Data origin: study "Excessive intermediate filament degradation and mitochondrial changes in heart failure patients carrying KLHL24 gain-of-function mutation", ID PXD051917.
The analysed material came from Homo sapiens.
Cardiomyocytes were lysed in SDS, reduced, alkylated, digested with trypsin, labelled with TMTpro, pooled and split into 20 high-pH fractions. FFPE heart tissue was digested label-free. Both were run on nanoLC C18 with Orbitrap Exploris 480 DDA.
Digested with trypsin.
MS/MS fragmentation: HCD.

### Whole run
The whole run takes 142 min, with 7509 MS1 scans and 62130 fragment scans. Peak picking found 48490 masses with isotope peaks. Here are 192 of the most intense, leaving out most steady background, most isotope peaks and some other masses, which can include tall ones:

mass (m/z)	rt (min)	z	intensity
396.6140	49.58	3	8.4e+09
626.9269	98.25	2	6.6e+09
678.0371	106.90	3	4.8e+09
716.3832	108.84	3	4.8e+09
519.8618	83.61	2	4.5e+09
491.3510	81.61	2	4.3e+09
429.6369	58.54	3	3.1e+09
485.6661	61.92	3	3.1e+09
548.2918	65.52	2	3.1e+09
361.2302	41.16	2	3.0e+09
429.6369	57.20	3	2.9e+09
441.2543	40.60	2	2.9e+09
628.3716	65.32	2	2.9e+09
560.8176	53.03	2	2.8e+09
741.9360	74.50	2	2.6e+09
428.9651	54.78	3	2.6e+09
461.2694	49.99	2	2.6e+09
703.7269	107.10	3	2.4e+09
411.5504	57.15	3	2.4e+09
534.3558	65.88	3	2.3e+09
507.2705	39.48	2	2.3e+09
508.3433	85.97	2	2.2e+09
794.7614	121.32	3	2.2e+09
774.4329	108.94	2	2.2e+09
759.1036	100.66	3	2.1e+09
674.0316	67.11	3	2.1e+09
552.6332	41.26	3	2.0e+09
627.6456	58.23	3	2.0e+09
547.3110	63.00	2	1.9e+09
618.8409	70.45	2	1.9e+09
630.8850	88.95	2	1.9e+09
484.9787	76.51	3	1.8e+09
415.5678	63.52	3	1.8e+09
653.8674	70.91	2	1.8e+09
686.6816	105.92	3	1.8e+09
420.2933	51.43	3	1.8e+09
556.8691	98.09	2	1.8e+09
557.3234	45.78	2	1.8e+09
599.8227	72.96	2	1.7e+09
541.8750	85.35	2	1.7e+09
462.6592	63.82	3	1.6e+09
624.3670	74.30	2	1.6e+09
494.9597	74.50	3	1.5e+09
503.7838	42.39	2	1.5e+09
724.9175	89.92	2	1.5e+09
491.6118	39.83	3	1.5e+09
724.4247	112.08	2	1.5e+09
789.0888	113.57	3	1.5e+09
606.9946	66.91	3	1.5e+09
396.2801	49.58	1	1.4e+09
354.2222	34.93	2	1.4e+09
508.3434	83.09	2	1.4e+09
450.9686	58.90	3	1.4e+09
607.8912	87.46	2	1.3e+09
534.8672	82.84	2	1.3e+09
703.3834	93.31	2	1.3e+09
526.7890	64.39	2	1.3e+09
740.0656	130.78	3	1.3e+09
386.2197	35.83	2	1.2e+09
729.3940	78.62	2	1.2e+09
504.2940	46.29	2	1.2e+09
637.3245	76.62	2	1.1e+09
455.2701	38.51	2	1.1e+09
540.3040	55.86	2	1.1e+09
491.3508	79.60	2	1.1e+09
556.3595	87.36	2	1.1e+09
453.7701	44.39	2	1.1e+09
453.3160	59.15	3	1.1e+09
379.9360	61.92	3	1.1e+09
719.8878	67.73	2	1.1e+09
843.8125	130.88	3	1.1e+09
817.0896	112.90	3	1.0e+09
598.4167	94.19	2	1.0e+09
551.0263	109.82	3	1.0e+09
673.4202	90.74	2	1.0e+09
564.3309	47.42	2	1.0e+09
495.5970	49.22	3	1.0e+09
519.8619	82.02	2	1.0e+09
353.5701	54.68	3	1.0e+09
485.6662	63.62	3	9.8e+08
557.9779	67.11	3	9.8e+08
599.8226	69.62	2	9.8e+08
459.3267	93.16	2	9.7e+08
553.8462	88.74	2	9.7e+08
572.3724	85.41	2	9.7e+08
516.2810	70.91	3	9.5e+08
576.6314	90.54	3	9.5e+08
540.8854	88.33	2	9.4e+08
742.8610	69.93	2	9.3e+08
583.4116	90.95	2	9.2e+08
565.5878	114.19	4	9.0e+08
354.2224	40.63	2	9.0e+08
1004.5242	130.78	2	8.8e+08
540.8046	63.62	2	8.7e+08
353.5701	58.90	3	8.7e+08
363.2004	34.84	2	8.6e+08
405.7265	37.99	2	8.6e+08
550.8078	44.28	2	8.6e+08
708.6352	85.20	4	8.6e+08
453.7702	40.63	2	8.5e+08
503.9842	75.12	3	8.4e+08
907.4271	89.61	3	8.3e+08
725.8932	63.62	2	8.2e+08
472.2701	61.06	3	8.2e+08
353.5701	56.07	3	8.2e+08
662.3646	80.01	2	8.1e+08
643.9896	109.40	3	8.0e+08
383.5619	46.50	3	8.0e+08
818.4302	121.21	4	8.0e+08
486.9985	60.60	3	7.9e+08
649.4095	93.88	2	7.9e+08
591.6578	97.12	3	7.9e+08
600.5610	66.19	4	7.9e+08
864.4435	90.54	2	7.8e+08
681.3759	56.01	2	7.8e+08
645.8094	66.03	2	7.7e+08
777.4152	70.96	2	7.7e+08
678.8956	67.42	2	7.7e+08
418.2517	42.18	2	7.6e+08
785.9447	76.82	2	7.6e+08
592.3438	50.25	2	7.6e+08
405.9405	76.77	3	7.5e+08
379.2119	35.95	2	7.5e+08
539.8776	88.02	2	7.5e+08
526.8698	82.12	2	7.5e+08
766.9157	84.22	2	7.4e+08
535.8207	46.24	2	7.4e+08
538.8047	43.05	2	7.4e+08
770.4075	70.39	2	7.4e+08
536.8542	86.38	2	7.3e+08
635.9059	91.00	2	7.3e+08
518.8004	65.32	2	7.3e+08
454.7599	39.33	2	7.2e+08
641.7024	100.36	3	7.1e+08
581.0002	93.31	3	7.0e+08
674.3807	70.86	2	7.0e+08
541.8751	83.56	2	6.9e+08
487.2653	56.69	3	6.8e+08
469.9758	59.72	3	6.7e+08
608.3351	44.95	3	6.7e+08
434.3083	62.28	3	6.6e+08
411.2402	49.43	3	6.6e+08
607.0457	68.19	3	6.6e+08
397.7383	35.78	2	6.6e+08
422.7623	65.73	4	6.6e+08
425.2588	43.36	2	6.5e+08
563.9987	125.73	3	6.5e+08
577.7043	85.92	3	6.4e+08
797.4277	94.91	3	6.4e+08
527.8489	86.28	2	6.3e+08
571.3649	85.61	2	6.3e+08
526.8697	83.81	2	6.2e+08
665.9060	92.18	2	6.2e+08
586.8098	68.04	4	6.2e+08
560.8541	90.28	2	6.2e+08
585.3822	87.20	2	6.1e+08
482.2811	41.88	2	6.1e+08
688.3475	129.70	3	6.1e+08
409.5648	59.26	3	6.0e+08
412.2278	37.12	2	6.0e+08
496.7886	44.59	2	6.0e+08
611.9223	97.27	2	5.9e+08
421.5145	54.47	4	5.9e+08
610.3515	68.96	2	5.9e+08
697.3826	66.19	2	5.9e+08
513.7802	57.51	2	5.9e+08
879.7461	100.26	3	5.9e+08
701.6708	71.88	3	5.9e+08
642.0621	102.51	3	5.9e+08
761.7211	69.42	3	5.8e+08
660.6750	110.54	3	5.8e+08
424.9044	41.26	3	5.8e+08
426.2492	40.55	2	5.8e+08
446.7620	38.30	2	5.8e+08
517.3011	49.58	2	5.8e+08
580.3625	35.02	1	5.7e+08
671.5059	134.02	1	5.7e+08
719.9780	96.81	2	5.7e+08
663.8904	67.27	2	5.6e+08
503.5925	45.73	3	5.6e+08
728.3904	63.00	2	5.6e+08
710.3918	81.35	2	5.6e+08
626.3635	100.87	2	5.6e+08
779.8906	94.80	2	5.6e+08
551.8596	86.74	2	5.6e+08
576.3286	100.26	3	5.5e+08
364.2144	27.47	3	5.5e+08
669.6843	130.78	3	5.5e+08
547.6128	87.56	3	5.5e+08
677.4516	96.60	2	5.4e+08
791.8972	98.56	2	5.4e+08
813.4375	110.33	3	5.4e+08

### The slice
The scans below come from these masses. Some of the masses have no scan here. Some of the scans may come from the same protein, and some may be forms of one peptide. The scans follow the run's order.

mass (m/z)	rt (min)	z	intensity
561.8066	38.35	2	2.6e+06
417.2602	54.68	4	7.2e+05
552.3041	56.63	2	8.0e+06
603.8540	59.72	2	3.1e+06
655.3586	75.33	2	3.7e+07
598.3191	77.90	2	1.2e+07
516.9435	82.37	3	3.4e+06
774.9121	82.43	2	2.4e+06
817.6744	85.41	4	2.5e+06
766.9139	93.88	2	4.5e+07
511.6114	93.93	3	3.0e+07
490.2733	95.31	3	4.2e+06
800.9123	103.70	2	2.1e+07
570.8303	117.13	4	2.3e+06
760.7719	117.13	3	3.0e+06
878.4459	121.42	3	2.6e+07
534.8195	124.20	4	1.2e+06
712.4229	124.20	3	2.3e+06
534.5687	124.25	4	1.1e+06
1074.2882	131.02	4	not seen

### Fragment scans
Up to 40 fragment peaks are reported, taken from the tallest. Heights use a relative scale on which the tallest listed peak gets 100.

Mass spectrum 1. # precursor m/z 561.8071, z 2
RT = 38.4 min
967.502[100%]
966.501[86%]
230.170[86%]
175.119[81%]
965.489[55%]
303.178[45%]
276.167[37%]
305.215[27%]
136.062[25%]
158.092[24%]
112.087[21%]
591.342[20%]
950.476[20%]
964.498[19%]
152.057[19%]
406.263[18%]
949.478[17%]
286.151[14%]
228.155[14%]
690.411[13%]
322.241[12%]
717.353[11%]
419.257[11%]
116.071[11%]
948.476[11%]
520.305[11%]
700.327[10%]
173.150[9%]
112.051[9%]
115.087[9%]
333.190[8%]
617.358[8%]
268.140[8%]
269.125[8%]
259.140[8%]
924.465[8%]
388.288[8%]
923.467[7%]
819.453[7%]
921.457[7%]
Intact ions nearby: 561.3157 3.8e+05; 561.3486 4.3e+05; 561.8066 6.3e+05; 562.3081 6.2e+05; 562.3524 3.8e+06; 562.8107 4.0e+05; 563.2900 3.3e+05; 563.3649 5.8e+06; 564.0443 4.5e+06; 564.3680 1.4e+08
Leading candidate: [TMTpro]-TPNTETR
Confidence in the match: probable
Identified fragments: y1 = 175.119, y2 = 276.167, y6 = 717.353, b1 = 406.263, b3 = 617.358, y1-NH3 = 158.092, y2-NH3 = 259.140, y6-NH3 = 700.327, immonium R-NH3 = 112.087, tag ion = 305.215

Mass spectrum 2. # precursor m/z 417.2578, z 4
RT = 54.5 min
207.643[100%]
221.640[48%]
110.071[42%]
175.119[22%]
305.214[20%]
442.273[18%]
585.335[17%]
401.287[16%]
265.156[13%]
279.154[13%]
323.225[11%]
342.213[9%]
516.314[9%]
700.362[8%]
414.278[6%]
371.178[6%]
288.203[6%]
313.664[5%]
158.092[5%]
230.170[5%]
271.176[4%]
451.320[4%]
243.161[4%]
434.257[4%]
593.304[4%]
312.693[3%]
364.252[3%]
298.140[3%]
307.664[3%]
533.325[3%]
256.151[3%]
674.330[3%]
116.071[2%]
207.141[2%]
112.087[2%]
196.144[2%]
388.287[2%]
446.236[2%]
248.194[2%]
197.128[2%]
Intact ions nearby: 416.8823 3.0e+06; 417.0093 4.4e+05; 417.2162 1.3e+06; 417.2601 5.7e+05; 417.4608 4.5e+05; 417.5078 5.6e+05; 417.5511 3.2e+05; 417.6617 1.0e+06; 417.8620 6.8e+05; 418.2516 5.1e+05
Leading candidate: unknown

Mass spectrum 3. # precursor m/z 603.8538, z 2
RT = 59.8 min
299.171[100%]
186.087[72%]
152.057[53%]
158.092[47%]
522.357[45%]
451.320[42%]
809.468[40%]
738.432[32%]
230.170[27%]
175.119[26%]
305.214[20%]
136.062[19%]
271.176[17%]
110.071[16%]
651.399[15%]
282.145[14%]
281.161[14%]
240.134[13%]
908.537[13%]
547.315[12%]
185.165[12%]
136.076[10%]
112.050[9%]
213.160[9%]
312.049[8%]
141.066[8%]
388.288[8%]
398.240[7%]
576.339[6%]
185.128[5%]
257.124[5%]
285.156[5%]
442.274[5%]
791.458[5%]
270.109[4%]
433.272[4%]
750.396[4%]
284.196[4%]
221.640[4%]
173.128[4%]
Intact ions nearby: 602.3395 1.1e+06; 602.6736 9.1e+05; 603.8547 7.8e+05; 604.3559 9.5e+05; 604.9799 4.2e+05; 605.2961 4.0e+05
Leading candidate: NALVASEAK[TMTpro]
Confidence in the match: secure
Identified fragments: y1 = 451.320, y2 = 522.357, y3 = 651.399, y4 = 738.432, y5 = 809.468, y6 = 908.537, b2 = 186.087, b3 = 299.171, b4 = 398.240, y5-H2O = 791.458, b3-H2O = 281.161, b3-NH3 = 282.145, a2 = 158.092, a3 = 271.176, int(AL) = 185.128, int(LV-CO) = 185.165, int(LV) = 213.160, int(ALV) = 284.196, tag ion = 305.214

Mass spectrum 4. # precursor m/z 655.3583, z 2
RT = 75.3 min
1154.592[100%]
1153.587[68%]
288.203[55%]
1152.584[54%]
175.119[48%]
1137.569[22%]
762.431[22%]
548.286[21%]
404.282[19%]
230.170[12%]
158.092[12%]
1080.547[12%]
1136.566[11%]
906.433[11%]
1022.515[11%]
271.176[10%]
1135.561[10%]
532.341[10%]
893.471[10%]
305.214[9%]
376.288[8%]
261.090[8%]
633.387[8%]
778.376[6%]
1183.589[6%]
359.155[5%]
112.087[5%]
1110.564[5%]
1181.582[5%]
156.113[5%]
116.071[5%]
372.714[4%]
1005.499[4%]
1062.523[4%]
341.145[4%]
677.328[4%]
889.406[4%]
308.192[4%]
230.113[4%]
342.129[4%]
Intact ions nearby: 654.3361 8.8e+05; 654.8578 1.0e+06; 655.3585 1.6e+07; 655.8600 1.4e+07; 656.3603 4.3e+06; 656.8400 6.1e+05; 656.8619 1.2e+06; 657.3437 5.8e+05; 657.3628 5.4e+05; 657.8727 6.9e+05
Leading candidate: [TMTpro]-VQTEMELR
Confidence in the match: secure
Identified fragments: y1 = 175.119, y2 = 288.203, y4 = 548.286, y5 = 677.328, y6 = 778.376, y7 = 906.433, b1 = 404.282, b2 = 532.341, b3 = 633.387, b4 = 762.431, b5 = 893.471, b6 = 1022.515, y1-NH3 = 158.092, y2-NH3 = 271.176, y7-NH3 = 889.406, a1 = 376.288, int(QT) = 230.113, int(EM) = 261.090, int(QTE-H2O) = 341.145, int(QTE) = 359.155, immonium R-NH3 = 112.087, tag ion = 305.214

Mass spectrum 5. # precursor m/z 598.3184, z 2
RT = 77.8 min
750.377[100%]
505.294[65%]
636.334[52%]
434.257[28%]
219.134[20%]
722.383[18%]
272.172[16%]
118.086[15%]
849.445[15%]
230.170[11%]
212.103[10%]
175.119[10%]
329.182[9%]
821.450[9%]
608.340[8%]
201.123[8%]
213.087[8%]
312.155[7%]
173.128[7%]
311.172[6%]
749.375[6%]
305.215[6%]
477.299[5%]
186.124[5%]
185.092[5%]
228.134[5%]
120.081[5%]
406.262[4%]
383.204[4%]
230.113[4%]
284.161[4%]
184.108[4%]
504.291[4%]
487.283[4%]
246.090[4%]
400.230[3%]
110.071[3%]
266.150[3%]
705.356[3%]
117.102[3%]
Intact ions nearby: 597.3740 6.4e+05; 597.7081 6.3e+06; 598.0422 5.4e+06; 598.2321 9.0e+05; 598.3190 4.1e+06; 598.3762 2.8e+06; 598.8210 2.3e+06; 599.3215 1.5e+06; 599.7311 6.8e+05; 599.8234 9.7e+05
Leading candidate: [TMTpro]-EAMNVQTV
Confidence in the match: probable
Identified fragments: y1 = 118.086, y2 = 219.134, b1 = 434.257, b2 = 505.294, b3 = 636.334, b4 = 750.377, b5 = 849.445, y2-H2O = 201.123, y3-H2O = 329.182, b2-H2O = 487.283, a1 = 406.262, a2 = 477.299, a3 = 608.340, a4 = 722.383, a5 = 821.450, int(QT-H2O) = 212.103, int(VQ) = 228.134, int(QT) = 230.113, int(MN) = 246.090, tag ion = 305.215

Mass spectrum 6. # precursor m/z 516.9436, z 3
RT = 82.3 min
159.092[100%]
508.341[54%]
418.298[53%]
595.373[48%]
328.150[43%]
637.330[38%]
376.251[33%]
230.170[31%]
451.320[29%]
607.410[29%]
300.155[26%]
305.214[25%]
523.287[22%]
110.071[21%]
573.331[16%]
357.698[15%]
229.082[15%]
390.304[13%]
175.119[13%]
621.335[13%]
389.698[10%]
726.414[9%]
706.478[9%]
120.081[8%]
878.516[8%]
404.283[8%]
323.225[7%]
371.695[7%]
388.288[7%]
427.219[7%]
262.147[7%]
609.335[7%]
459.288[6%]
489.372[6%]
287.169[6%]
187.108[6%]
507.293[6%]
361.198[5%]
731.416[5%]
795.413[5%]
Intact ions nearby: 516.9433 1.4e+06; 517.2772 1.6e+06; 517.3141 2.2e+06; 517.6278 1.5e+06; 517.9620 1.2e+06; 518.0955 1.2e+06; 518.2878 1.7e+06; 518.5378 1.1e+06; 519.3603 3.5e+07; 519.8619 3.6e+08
Leading candidate: [TMTpro]-AM[Oxidation]NWMSGK[TMTpro]
Confidence in the match: secure
Identified fragments: y1 = 451.320, y2 = 508.341, y3 = 595.373, y4 = 726.414, b1 = 376.251, b2 = 523.287, b3 = 637.330, b2-CH4SO = 459.288, b3-CH4SO = 573.331, a3 = 609.335, immonium W = 159.092, tag ion = 305.214

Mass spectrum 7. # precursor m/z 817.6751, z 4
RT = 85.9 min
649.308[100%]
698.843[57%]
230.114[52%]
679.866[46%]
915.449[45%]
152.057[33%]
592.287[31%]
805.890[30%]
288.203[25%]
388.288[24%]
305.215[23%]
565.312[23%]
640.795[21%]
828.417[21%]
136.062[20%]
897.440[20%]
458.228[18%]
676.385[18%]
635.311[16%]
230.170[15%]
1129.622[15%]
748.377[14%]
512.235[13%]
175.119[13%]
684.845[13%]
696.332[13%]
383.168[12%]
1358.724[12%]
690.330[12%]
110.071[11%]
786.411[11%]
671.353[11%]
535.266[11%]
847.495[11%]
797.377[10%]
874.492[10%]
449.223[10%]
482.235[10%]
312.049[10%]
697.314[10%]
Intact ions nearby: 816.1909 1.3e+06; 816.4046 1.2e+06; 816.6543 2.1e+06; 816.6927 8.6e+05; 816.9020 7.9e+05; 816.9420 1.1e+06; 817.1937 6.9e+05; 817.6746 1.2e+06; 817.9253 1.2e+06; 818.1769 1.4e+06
Leading candidate: [TMTpro]-AAHDESPGNNVVDISVPPTTDGQK[TMTpro]PN
Confidence in the match: probable
Identified fragments: y2 = 230.114, y5 = 847.495, y10 = 1358.724, y10++ = 679.866, b5 = 828.417, b6 = 915.449, b6++ = 458.228, b8++ = 535.266, b9++ = 592.287, b10++ = 649.308, b11++ = 698.843, b12++ = 748.377, b13++ = 805.890, y10-NH3++ = 671.353, b6-H2O = 897.440, b6-H2O++ = 449.223, b10-NH3++ = 640.795, b11-NH3++ = 690.330, b13-NH3++ = 797.377, int(PGNN) = 383.168, int(PGNNV) = 482.235, int(PPTTD) = 512.235, immonium H = 110.071, tag ion = 305.215

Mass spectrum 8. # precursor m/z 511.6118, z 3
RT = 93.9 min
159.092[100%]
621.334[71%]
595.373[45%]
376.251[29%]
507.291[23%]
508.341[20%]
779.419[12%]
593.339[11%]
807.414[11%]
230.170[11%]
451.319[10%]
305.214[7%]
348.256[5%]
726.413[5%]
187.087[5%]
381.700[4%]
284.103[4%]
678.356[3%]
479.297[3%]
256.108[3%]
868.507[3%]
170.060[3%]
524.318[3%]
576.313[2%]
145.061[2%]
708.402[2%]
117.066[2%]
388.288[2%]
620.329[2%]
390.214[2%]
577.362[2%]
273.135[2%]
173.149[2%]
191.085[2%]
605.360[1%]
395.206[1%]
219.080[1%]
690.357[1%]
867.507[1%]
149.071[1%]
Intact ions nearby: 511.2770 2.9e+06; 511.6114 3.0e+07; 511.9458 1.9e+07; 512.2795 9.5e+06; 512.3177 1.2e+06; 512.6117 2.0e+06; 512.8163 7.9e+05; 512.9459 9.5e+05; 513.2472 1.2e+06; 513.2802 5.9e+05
Compared with scan 6, the neutral mass is about 16.00 Da lighter. Recurring here: scan 6's b1, y1, y2, y3 and y4. Moved by the same mass: scan 6's b2 to 507.291, b3 to 621.334.
Leading candidate: [TMTpro]-AMNWMSGK[TMTpro]
Confidence in the match: secure
Identified fragments: y1 = 451.319, y2 = 508.341, y3 = 595.373, y4 = 726.413, b1 = 376.251, b2 = 507.291, b3 = 621.334, b4 = 807.414, y3-H2O = 577.362, y4-H2O = 708.402, a1 = 348.256, a2 = 479.297, a3 = 593.339, a4 = 779.419, int(SG-CO) = 117.066, int(SG) = 145.061, int(MS-CO) = 191.085, int(MS) = 219.080, immonium W = 159.092, tag ion = 305.214

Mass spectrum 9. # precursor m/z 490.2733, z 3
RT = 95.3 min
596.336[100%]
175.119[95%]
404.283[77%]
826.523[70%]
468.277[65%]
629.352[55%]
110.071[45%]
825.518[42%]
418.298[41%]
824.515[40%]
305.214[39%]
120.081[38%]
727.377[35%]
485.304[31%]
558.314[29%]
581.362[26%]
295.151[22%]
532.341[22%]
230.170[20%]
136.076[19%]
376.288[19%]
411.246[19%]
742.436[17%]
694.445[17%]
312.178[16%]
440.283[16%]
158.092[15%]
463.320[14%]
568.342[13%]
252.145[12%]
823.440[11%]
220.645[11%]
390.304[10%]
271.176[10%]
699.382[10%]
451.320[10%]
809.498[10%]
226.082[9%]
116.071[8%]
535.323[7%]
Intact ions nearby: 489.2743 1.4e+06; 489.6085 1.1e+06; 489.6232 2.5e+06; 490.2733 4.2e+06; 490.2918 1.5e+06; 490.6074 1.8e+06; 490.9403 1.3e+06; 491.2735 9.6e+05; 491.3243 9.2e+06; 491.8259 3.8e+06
Leading candidate: [TMTpro]-YQMLAFVHR
Confidence in the match: secure
Identified fragments: y1 = 175.119, y2 = 312.178, y3 = 411.246, y4 = 558.314, y5 = 629.352, y6 = 742.436, b1 = 468.277, b2 = 596.336, b3 = 727.377, y1-NH3 = 158.092, y2-NH3 = 295.151, b4-NH3 = 823.440, a1 = 440.283, a2 = 568.342, a3 = 699.382, immonium H = 110.071, immonium F = 120.081, immonium Y = 136.076, tag ion = 305.214

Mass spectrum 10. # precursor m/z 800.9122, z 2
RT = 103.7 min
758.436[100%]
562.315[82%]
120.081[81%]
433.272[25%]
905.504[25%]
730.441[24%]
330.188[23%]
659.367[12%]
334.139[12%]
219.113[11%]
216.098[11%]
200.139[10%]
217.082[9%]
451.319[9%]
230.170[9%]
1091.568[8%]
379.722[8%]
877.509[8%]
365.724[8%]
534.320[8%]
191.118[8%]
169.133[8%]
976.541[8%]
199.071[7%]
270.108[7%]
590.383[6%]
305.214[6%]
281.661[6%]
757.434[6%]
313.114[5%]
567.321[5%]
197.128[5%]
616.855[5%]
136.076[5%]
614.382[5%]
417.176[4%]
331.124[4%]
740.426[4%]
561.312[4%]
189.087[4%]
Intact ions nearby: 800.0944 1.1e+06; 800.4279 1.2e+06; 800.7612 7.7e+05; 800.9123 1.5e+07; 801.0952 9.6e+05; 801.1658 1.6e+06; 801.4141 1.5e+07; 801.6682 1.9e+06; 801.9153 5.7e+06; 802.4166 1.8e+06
Leading candidate: [TMTpro]-QEPVFADTNIY
Confidence in the match: secure
Identified fragments: b1 = 433.272, b2 = 562.315, b3 = 659.367, b4 = 758.436, b5 = 905.504, b6 = 976.541, b7 = 1091.568, b4-H2O = 740.426, a2 = 534.320, a4 = 730.441, a5 = 877.509, int(PV-CO) = 169.133, int(DT-CO) = 189.087, int(FA-CO) = 191.118, int(PV) = 197.128, int(DT-H2O) = 199.071, int(TN) = 216.098, int(DT) = 217.082, int(FA) = 219.113, int(DTN-H2O) = 313.114, int(DTN) = 331.124, int(FAD) = 334.139, immonium F = 120.081, immonium Y = 136.076, tag ion = 305.214

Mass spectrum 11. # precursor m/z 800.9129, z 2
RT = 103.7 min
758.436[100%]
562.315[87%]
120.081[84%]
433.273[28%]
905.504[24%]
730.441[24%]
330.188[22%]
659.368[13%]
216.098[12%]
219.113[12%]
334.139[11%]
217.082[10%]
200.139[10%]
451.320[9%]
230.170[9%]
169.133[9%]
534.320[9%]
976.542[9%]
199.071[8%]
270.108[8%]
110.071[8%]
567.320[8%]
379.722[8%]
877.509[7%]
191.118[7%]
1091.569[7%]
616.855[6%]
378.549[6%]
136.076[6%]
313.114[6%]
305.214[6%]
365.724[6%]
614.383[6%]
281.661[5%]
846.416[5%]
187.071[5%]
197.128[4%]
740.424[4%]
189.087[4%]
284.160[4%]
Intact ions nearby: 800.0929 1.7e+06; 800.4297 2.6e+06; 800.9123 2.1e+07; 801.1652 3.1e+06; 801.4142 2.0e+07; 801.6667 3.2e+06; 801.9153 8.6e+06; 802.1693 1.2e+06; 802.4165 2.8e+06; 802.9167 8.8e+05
Same precursor as scan 10 and at about the same time. Recurring here: that scan's b1, b2, b3, b4, b5, b6 and b7.
Leading candidate: [TMTpro]-QEPVFADTNIY
Confidence in the match: secure
Identified fragments: b1 = 433.273, b2 = 562.315, b3 = 659.368, b4 = 758.436, b5 = 905.504, b6 = 976.542, b7 = 1091.569, b4-H2O = 740.424, a2 = 534.320, a4 = 730.441, a5 = 877.509, int(PV-CO) = 169.133, int(AD) = 187.071, int(DT-CO) = 189.087, int(FA-CO) = 191.118, int(PV) = 197.128, int(DT-H2O) = 199.071, int(TN) = 216.098, int(DT) = 217.082, int(FA) = 219.113, int(FAD) = 334.139, immonium F = 120.081, immonium Y = 136.076, tag ion = 305.214

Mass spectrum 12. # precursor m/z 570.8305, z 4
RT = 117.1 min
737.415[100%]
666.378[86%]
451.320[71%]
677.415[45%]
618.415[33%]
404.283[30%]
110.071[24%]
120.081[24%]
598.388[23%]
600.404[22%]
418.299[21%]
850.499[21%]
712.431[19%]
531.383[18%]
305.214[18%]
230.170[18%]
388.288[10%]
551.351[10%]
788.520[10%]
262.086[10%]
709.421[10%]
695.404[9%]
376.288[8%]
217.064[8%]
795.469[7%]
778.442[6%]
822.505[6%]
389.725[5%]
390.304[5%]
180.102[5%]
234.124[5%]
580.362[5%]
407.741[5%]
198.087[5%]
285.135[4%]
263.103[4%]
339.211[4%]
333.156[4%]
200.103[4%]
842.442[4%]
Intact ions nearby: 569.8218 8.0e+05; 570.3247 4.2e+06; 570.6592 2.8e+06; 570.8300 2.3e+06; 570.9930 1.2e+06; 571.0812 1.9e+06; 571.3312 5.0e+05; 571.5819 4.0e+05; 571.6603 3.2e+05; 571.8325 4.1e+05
Leading candidate: [TMTpro]-LLSLGAQANFFHPEK[TMTpro]
Confidence in the match: secure
Identified fragments: y1 = 451.320, y2 = 580.362, y3 = 677.415, y3++ = 339.211, y4++ = 407.741, b1 = 418.299, b2 = 531.383, b3 = 618.415, b5 = 788.520, b3-H2O = 600.404, a1 = 390.304, int(ANF) = 333.156, immonium H = 110.071, immonium F = 120.081, tag ion = 305.214
Probably co-isolated: [TMTpro]-VFDAIM[Oxidation]NFK[TMTpro]/3 at m/z 570.32, with b2 = 551.351, y2 = 598.388, b3 = 666.378, y3 = 712.431, b4 = 737.415, b5 = 850.499

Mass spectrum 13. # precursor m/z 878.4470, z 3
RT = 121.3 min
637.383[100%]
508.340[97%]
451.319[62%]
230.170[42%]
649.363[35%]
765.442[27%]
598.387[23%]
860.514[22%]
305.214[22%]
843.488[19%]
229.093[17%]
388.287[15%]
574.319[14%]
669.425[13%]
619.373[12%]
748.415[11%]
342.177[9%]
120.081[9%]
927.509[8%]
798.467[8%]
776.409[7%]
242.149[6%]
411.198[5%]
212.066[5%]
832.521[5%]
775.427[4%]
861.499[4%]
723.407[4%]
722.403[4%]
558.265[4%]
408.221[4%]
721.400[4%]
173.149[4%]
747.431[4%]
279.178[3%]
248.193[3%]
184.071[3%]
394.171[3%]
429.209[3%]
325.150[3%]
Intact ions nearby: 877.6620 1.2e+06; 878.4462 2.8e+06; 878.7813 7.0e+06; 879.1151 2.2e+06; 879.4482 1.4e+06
Leading candidate: NNLSFIETSALDSTNVEEAFK[TMTpro]
Confidence in the match: probable
Identified fragments: y1 = 451.319, y2 = 598.387, y3 = 669.425, y4 = 798.467, y5 = 927.509, b2 = 229.093, b3 = 342.177, b4 = 429.209, b2-NH3 = 212.066, b3-NH3 = 325.150, b4-H2O = 411.198, b5-H2O = 558.265, immonium F = 120.081, tag ion = 305.214

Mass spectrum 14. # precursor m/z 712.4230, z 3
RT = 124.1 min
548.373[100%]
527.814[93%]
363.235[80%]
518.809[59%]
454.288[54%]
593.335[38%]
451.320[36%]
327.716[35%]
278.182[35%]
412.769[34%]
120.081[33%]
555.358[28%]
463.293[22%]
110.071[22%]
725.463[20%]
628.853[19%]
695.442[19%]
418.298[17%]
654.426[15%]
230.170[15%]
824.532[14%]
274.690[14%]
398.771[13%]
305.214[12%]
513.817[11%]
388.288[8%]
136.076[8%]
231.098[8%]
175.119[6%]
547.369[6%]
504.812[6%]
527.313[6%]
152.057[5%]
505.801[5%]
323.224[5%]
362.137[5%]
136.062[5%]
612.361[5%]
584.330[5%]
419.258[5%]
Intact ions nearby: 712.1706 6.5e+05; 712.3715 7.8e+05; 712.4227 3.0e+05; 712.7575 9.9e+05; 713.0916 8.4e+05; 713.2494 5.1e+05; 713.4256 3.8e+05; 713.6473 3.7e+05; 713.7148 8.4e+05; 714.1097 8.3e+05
Leading candidate: [TMTpro]-IHVAVTEMAALFPK[TMTpro]
Confidence in the match: secure
Identified fragments: y1 = 451.320, y2 = 548.373, y2++ = 274.690, y3 = 695.442, b1 = 418.298, b2 = 555.358, b2++ = 278.182, b3 = 654.426, b3++ = 327.716, b4 = 725.463, b4++ = 363.235, b5 = 824.532, b5++ = 412.769, b6++ = 463.293, b7++ = 527.814, b8++ = 593.335, b9++ = 628.853, b6-H2O++ = 454.288, b7-H2O++ = 518.809, b8-H2O++ = 584.330, int(TE) = 231.098, int(TEM) = 362.137, immonium H = 110.071, immonium F = 120.081, tag ion = 305.214

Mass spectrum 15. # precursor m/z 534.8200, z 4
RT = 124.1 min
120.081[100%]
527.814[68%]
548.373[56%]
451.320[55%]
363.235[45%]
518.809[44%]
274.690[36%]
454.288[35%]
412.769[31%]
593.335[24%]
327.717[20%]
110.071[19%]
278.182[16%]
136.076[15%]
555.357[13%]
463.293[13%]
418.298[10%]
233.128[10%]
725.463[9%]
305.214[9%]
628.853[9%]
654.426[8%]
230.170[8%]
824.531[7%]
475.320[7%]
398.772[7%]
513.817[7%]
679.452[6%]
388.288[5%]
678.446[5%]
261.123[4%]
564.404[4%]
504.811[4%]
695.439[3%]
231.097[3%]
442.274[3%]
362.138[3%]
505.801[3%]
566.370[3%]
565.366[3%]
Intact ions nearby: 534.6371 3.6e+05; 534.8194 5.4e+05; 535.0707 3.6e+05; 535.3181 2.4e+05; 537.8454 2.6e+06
Leading candidate: [TMTpro]-IHVAVTEMAALFPK[TMTpro] selected as M+1
Confidence in the match: secure
Identified fragments: y1 = 451.320, y2 = 548.373, y2++ = 274.690, y3 = 695.439, b1 = 418.298, b2 = 555.357, b2++ = 278.182, b3 = 654.426, b3++ = 327.717, b4 = 725.463, b4++ = 363.235, b5 = 824.531, b5++ = 412.769, b6++ = 463.293, b7++ = 527.814, b8++ = 593.335, b9++ = 628.853, b6-H2O++ = 454.288, b7-H2O++ = 518.809, int(TE) = 231.097, int(TEM) = 362.138, immonium H = 110.071, immonium F = 120.081, tag ion = 305.214

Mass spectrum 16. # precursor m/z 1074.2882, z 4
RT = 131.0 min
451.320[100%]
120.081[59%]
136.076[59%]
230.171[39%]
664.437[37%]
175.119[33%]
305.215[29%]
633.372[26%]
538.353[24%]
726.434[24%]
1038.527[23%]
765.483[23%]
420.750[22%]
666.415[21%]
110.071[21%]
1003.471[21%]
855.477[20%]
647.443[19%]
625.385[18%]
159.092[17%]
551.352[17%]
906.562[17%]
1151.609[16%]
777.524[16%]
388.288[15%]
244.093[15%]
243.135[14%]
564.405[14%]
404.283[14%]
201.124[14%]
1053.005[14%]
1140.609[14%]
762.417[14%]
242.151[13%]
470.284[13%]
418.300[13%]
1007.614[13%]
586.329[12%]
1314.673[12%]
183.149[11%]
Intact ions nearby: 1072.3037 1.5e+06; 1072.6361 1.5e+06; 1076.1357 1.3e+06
Leading candidate: [TMTpro]-VFIIETMGGYC[Carbamidomethyl]GYLATMAGLAAGADAAYIFEEPFTIR
Confidence in the match: probable
Identified fragments: y1 = 175.119, y5 = 633.372, y6 = 762.417, y8 = 1038.527, y9 = 1151.609, y10 = 1314.673, b1 = 404.283, b2 = 551.352, b3 = 664.437, b4 = 777.524, b5 = 906.562, b6 = 1007.614, int(AGL) = 242.151, int(GAD) = 244.093, immonium F = 120.081, immonium Y = 136.076, tag ion = 305.215

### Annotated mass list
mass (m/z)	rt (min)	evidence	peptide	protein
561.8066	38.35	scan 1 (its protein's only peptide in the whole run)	[TMTpro]-TPNTETR	CKAP2 (rests on one peptide)
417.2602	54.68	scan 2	not assigned	-
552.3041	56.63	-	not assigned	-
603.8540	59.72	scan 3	NALVASEAK[TMTpro]	GIT2
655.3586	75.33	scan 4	[TMTpro]-VQTEMELR	SMYD1
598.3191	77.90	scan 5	[TMTpro]-EAMNVQTV	ME3
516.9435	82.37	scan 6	[TMTpro]-AM[Oxidation]NWMSGK[TMTpro]	PFKM
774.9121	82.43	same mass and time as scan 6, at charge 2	[TMTpro]-AM[Oxidation]NWMSGK[TMTpro]	PFKM
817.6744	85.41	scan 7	[TMTpro]-AAHDESPGNNVVDISVPPTTDGQK[TMTpro]PN	RAB11B
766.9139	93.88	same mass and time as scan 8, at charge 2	[TMTpro]-AMNWMSGK[TMTpro]	PFKM
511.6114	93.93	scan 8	[TMTpro]-AMNWMSGK[TMTpro]	PFKM
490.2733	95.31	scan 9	[TMTpro]-YQMLAFVHR	GIT2
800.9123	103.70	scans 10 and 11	[TMTpro]-QEPVFADTNIY	SMYD1
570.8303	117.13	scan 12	[TMTpro]-LLSLGAQANFFHPEK[TMTpro]	GIT2 (or a close relative)
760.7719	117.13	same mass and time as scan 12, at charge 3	[TMTpro]-LLSLGAQANFFHPEK[TMTpro]	GIT2 (or a close relative)
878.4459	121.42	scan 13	NNLSFIETSALDSTNVEEAFK[TMTpro]	RAB11B
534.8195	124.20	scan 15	[TMTpro]-IHVAVTEMAALFPK[TMTpro] selected as M+1	GIT2
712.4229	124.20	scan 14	[TMTpro]-IHVAVTEMAALFPK[TMTpro]	GIT2
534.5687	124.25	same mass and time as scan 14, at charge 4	[TMTpro]-IHVAVTEMAALFPK[TMTpro]	GIT2
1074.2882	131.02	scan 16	[TMTpro]-VFIIETMGGYC[Carbamidomethyl]GYLATMAGLAAGADAAYIFEEPFTIR	PFKM

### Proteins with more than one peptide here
- Scans 3, 9, 12, 14 and 15: 4 peptides of ARF GTPase-activating protein GIT2 (GIT2, Q14161). These scans cover residues 111-119, 152-166, 435-443 and 676-689 of its 759 residues. 1 of the peptides could also come from a close relative.
- Scans 4, 10 and 11: 2 peptides of Histone-lysine N-methyltransferase SMYD1 (SMYD1, Q8NB12). These scans cover residues 339-349 and 442-449 of its 490 residues.
- Scans 6, 8 and 16: 2 peptides of ATP-dependent 6-phosphofructokinase, muscle type (PFKM, P08237). These scans cover residues 567-603 and 683-690 of its 780 residues.
- Scans 7 and 13: 2 peptides of Ras-related protein Rab-11B (RAB11B, Q15907). These scans cover residues 146-166 and 185-210 of its 218 residues.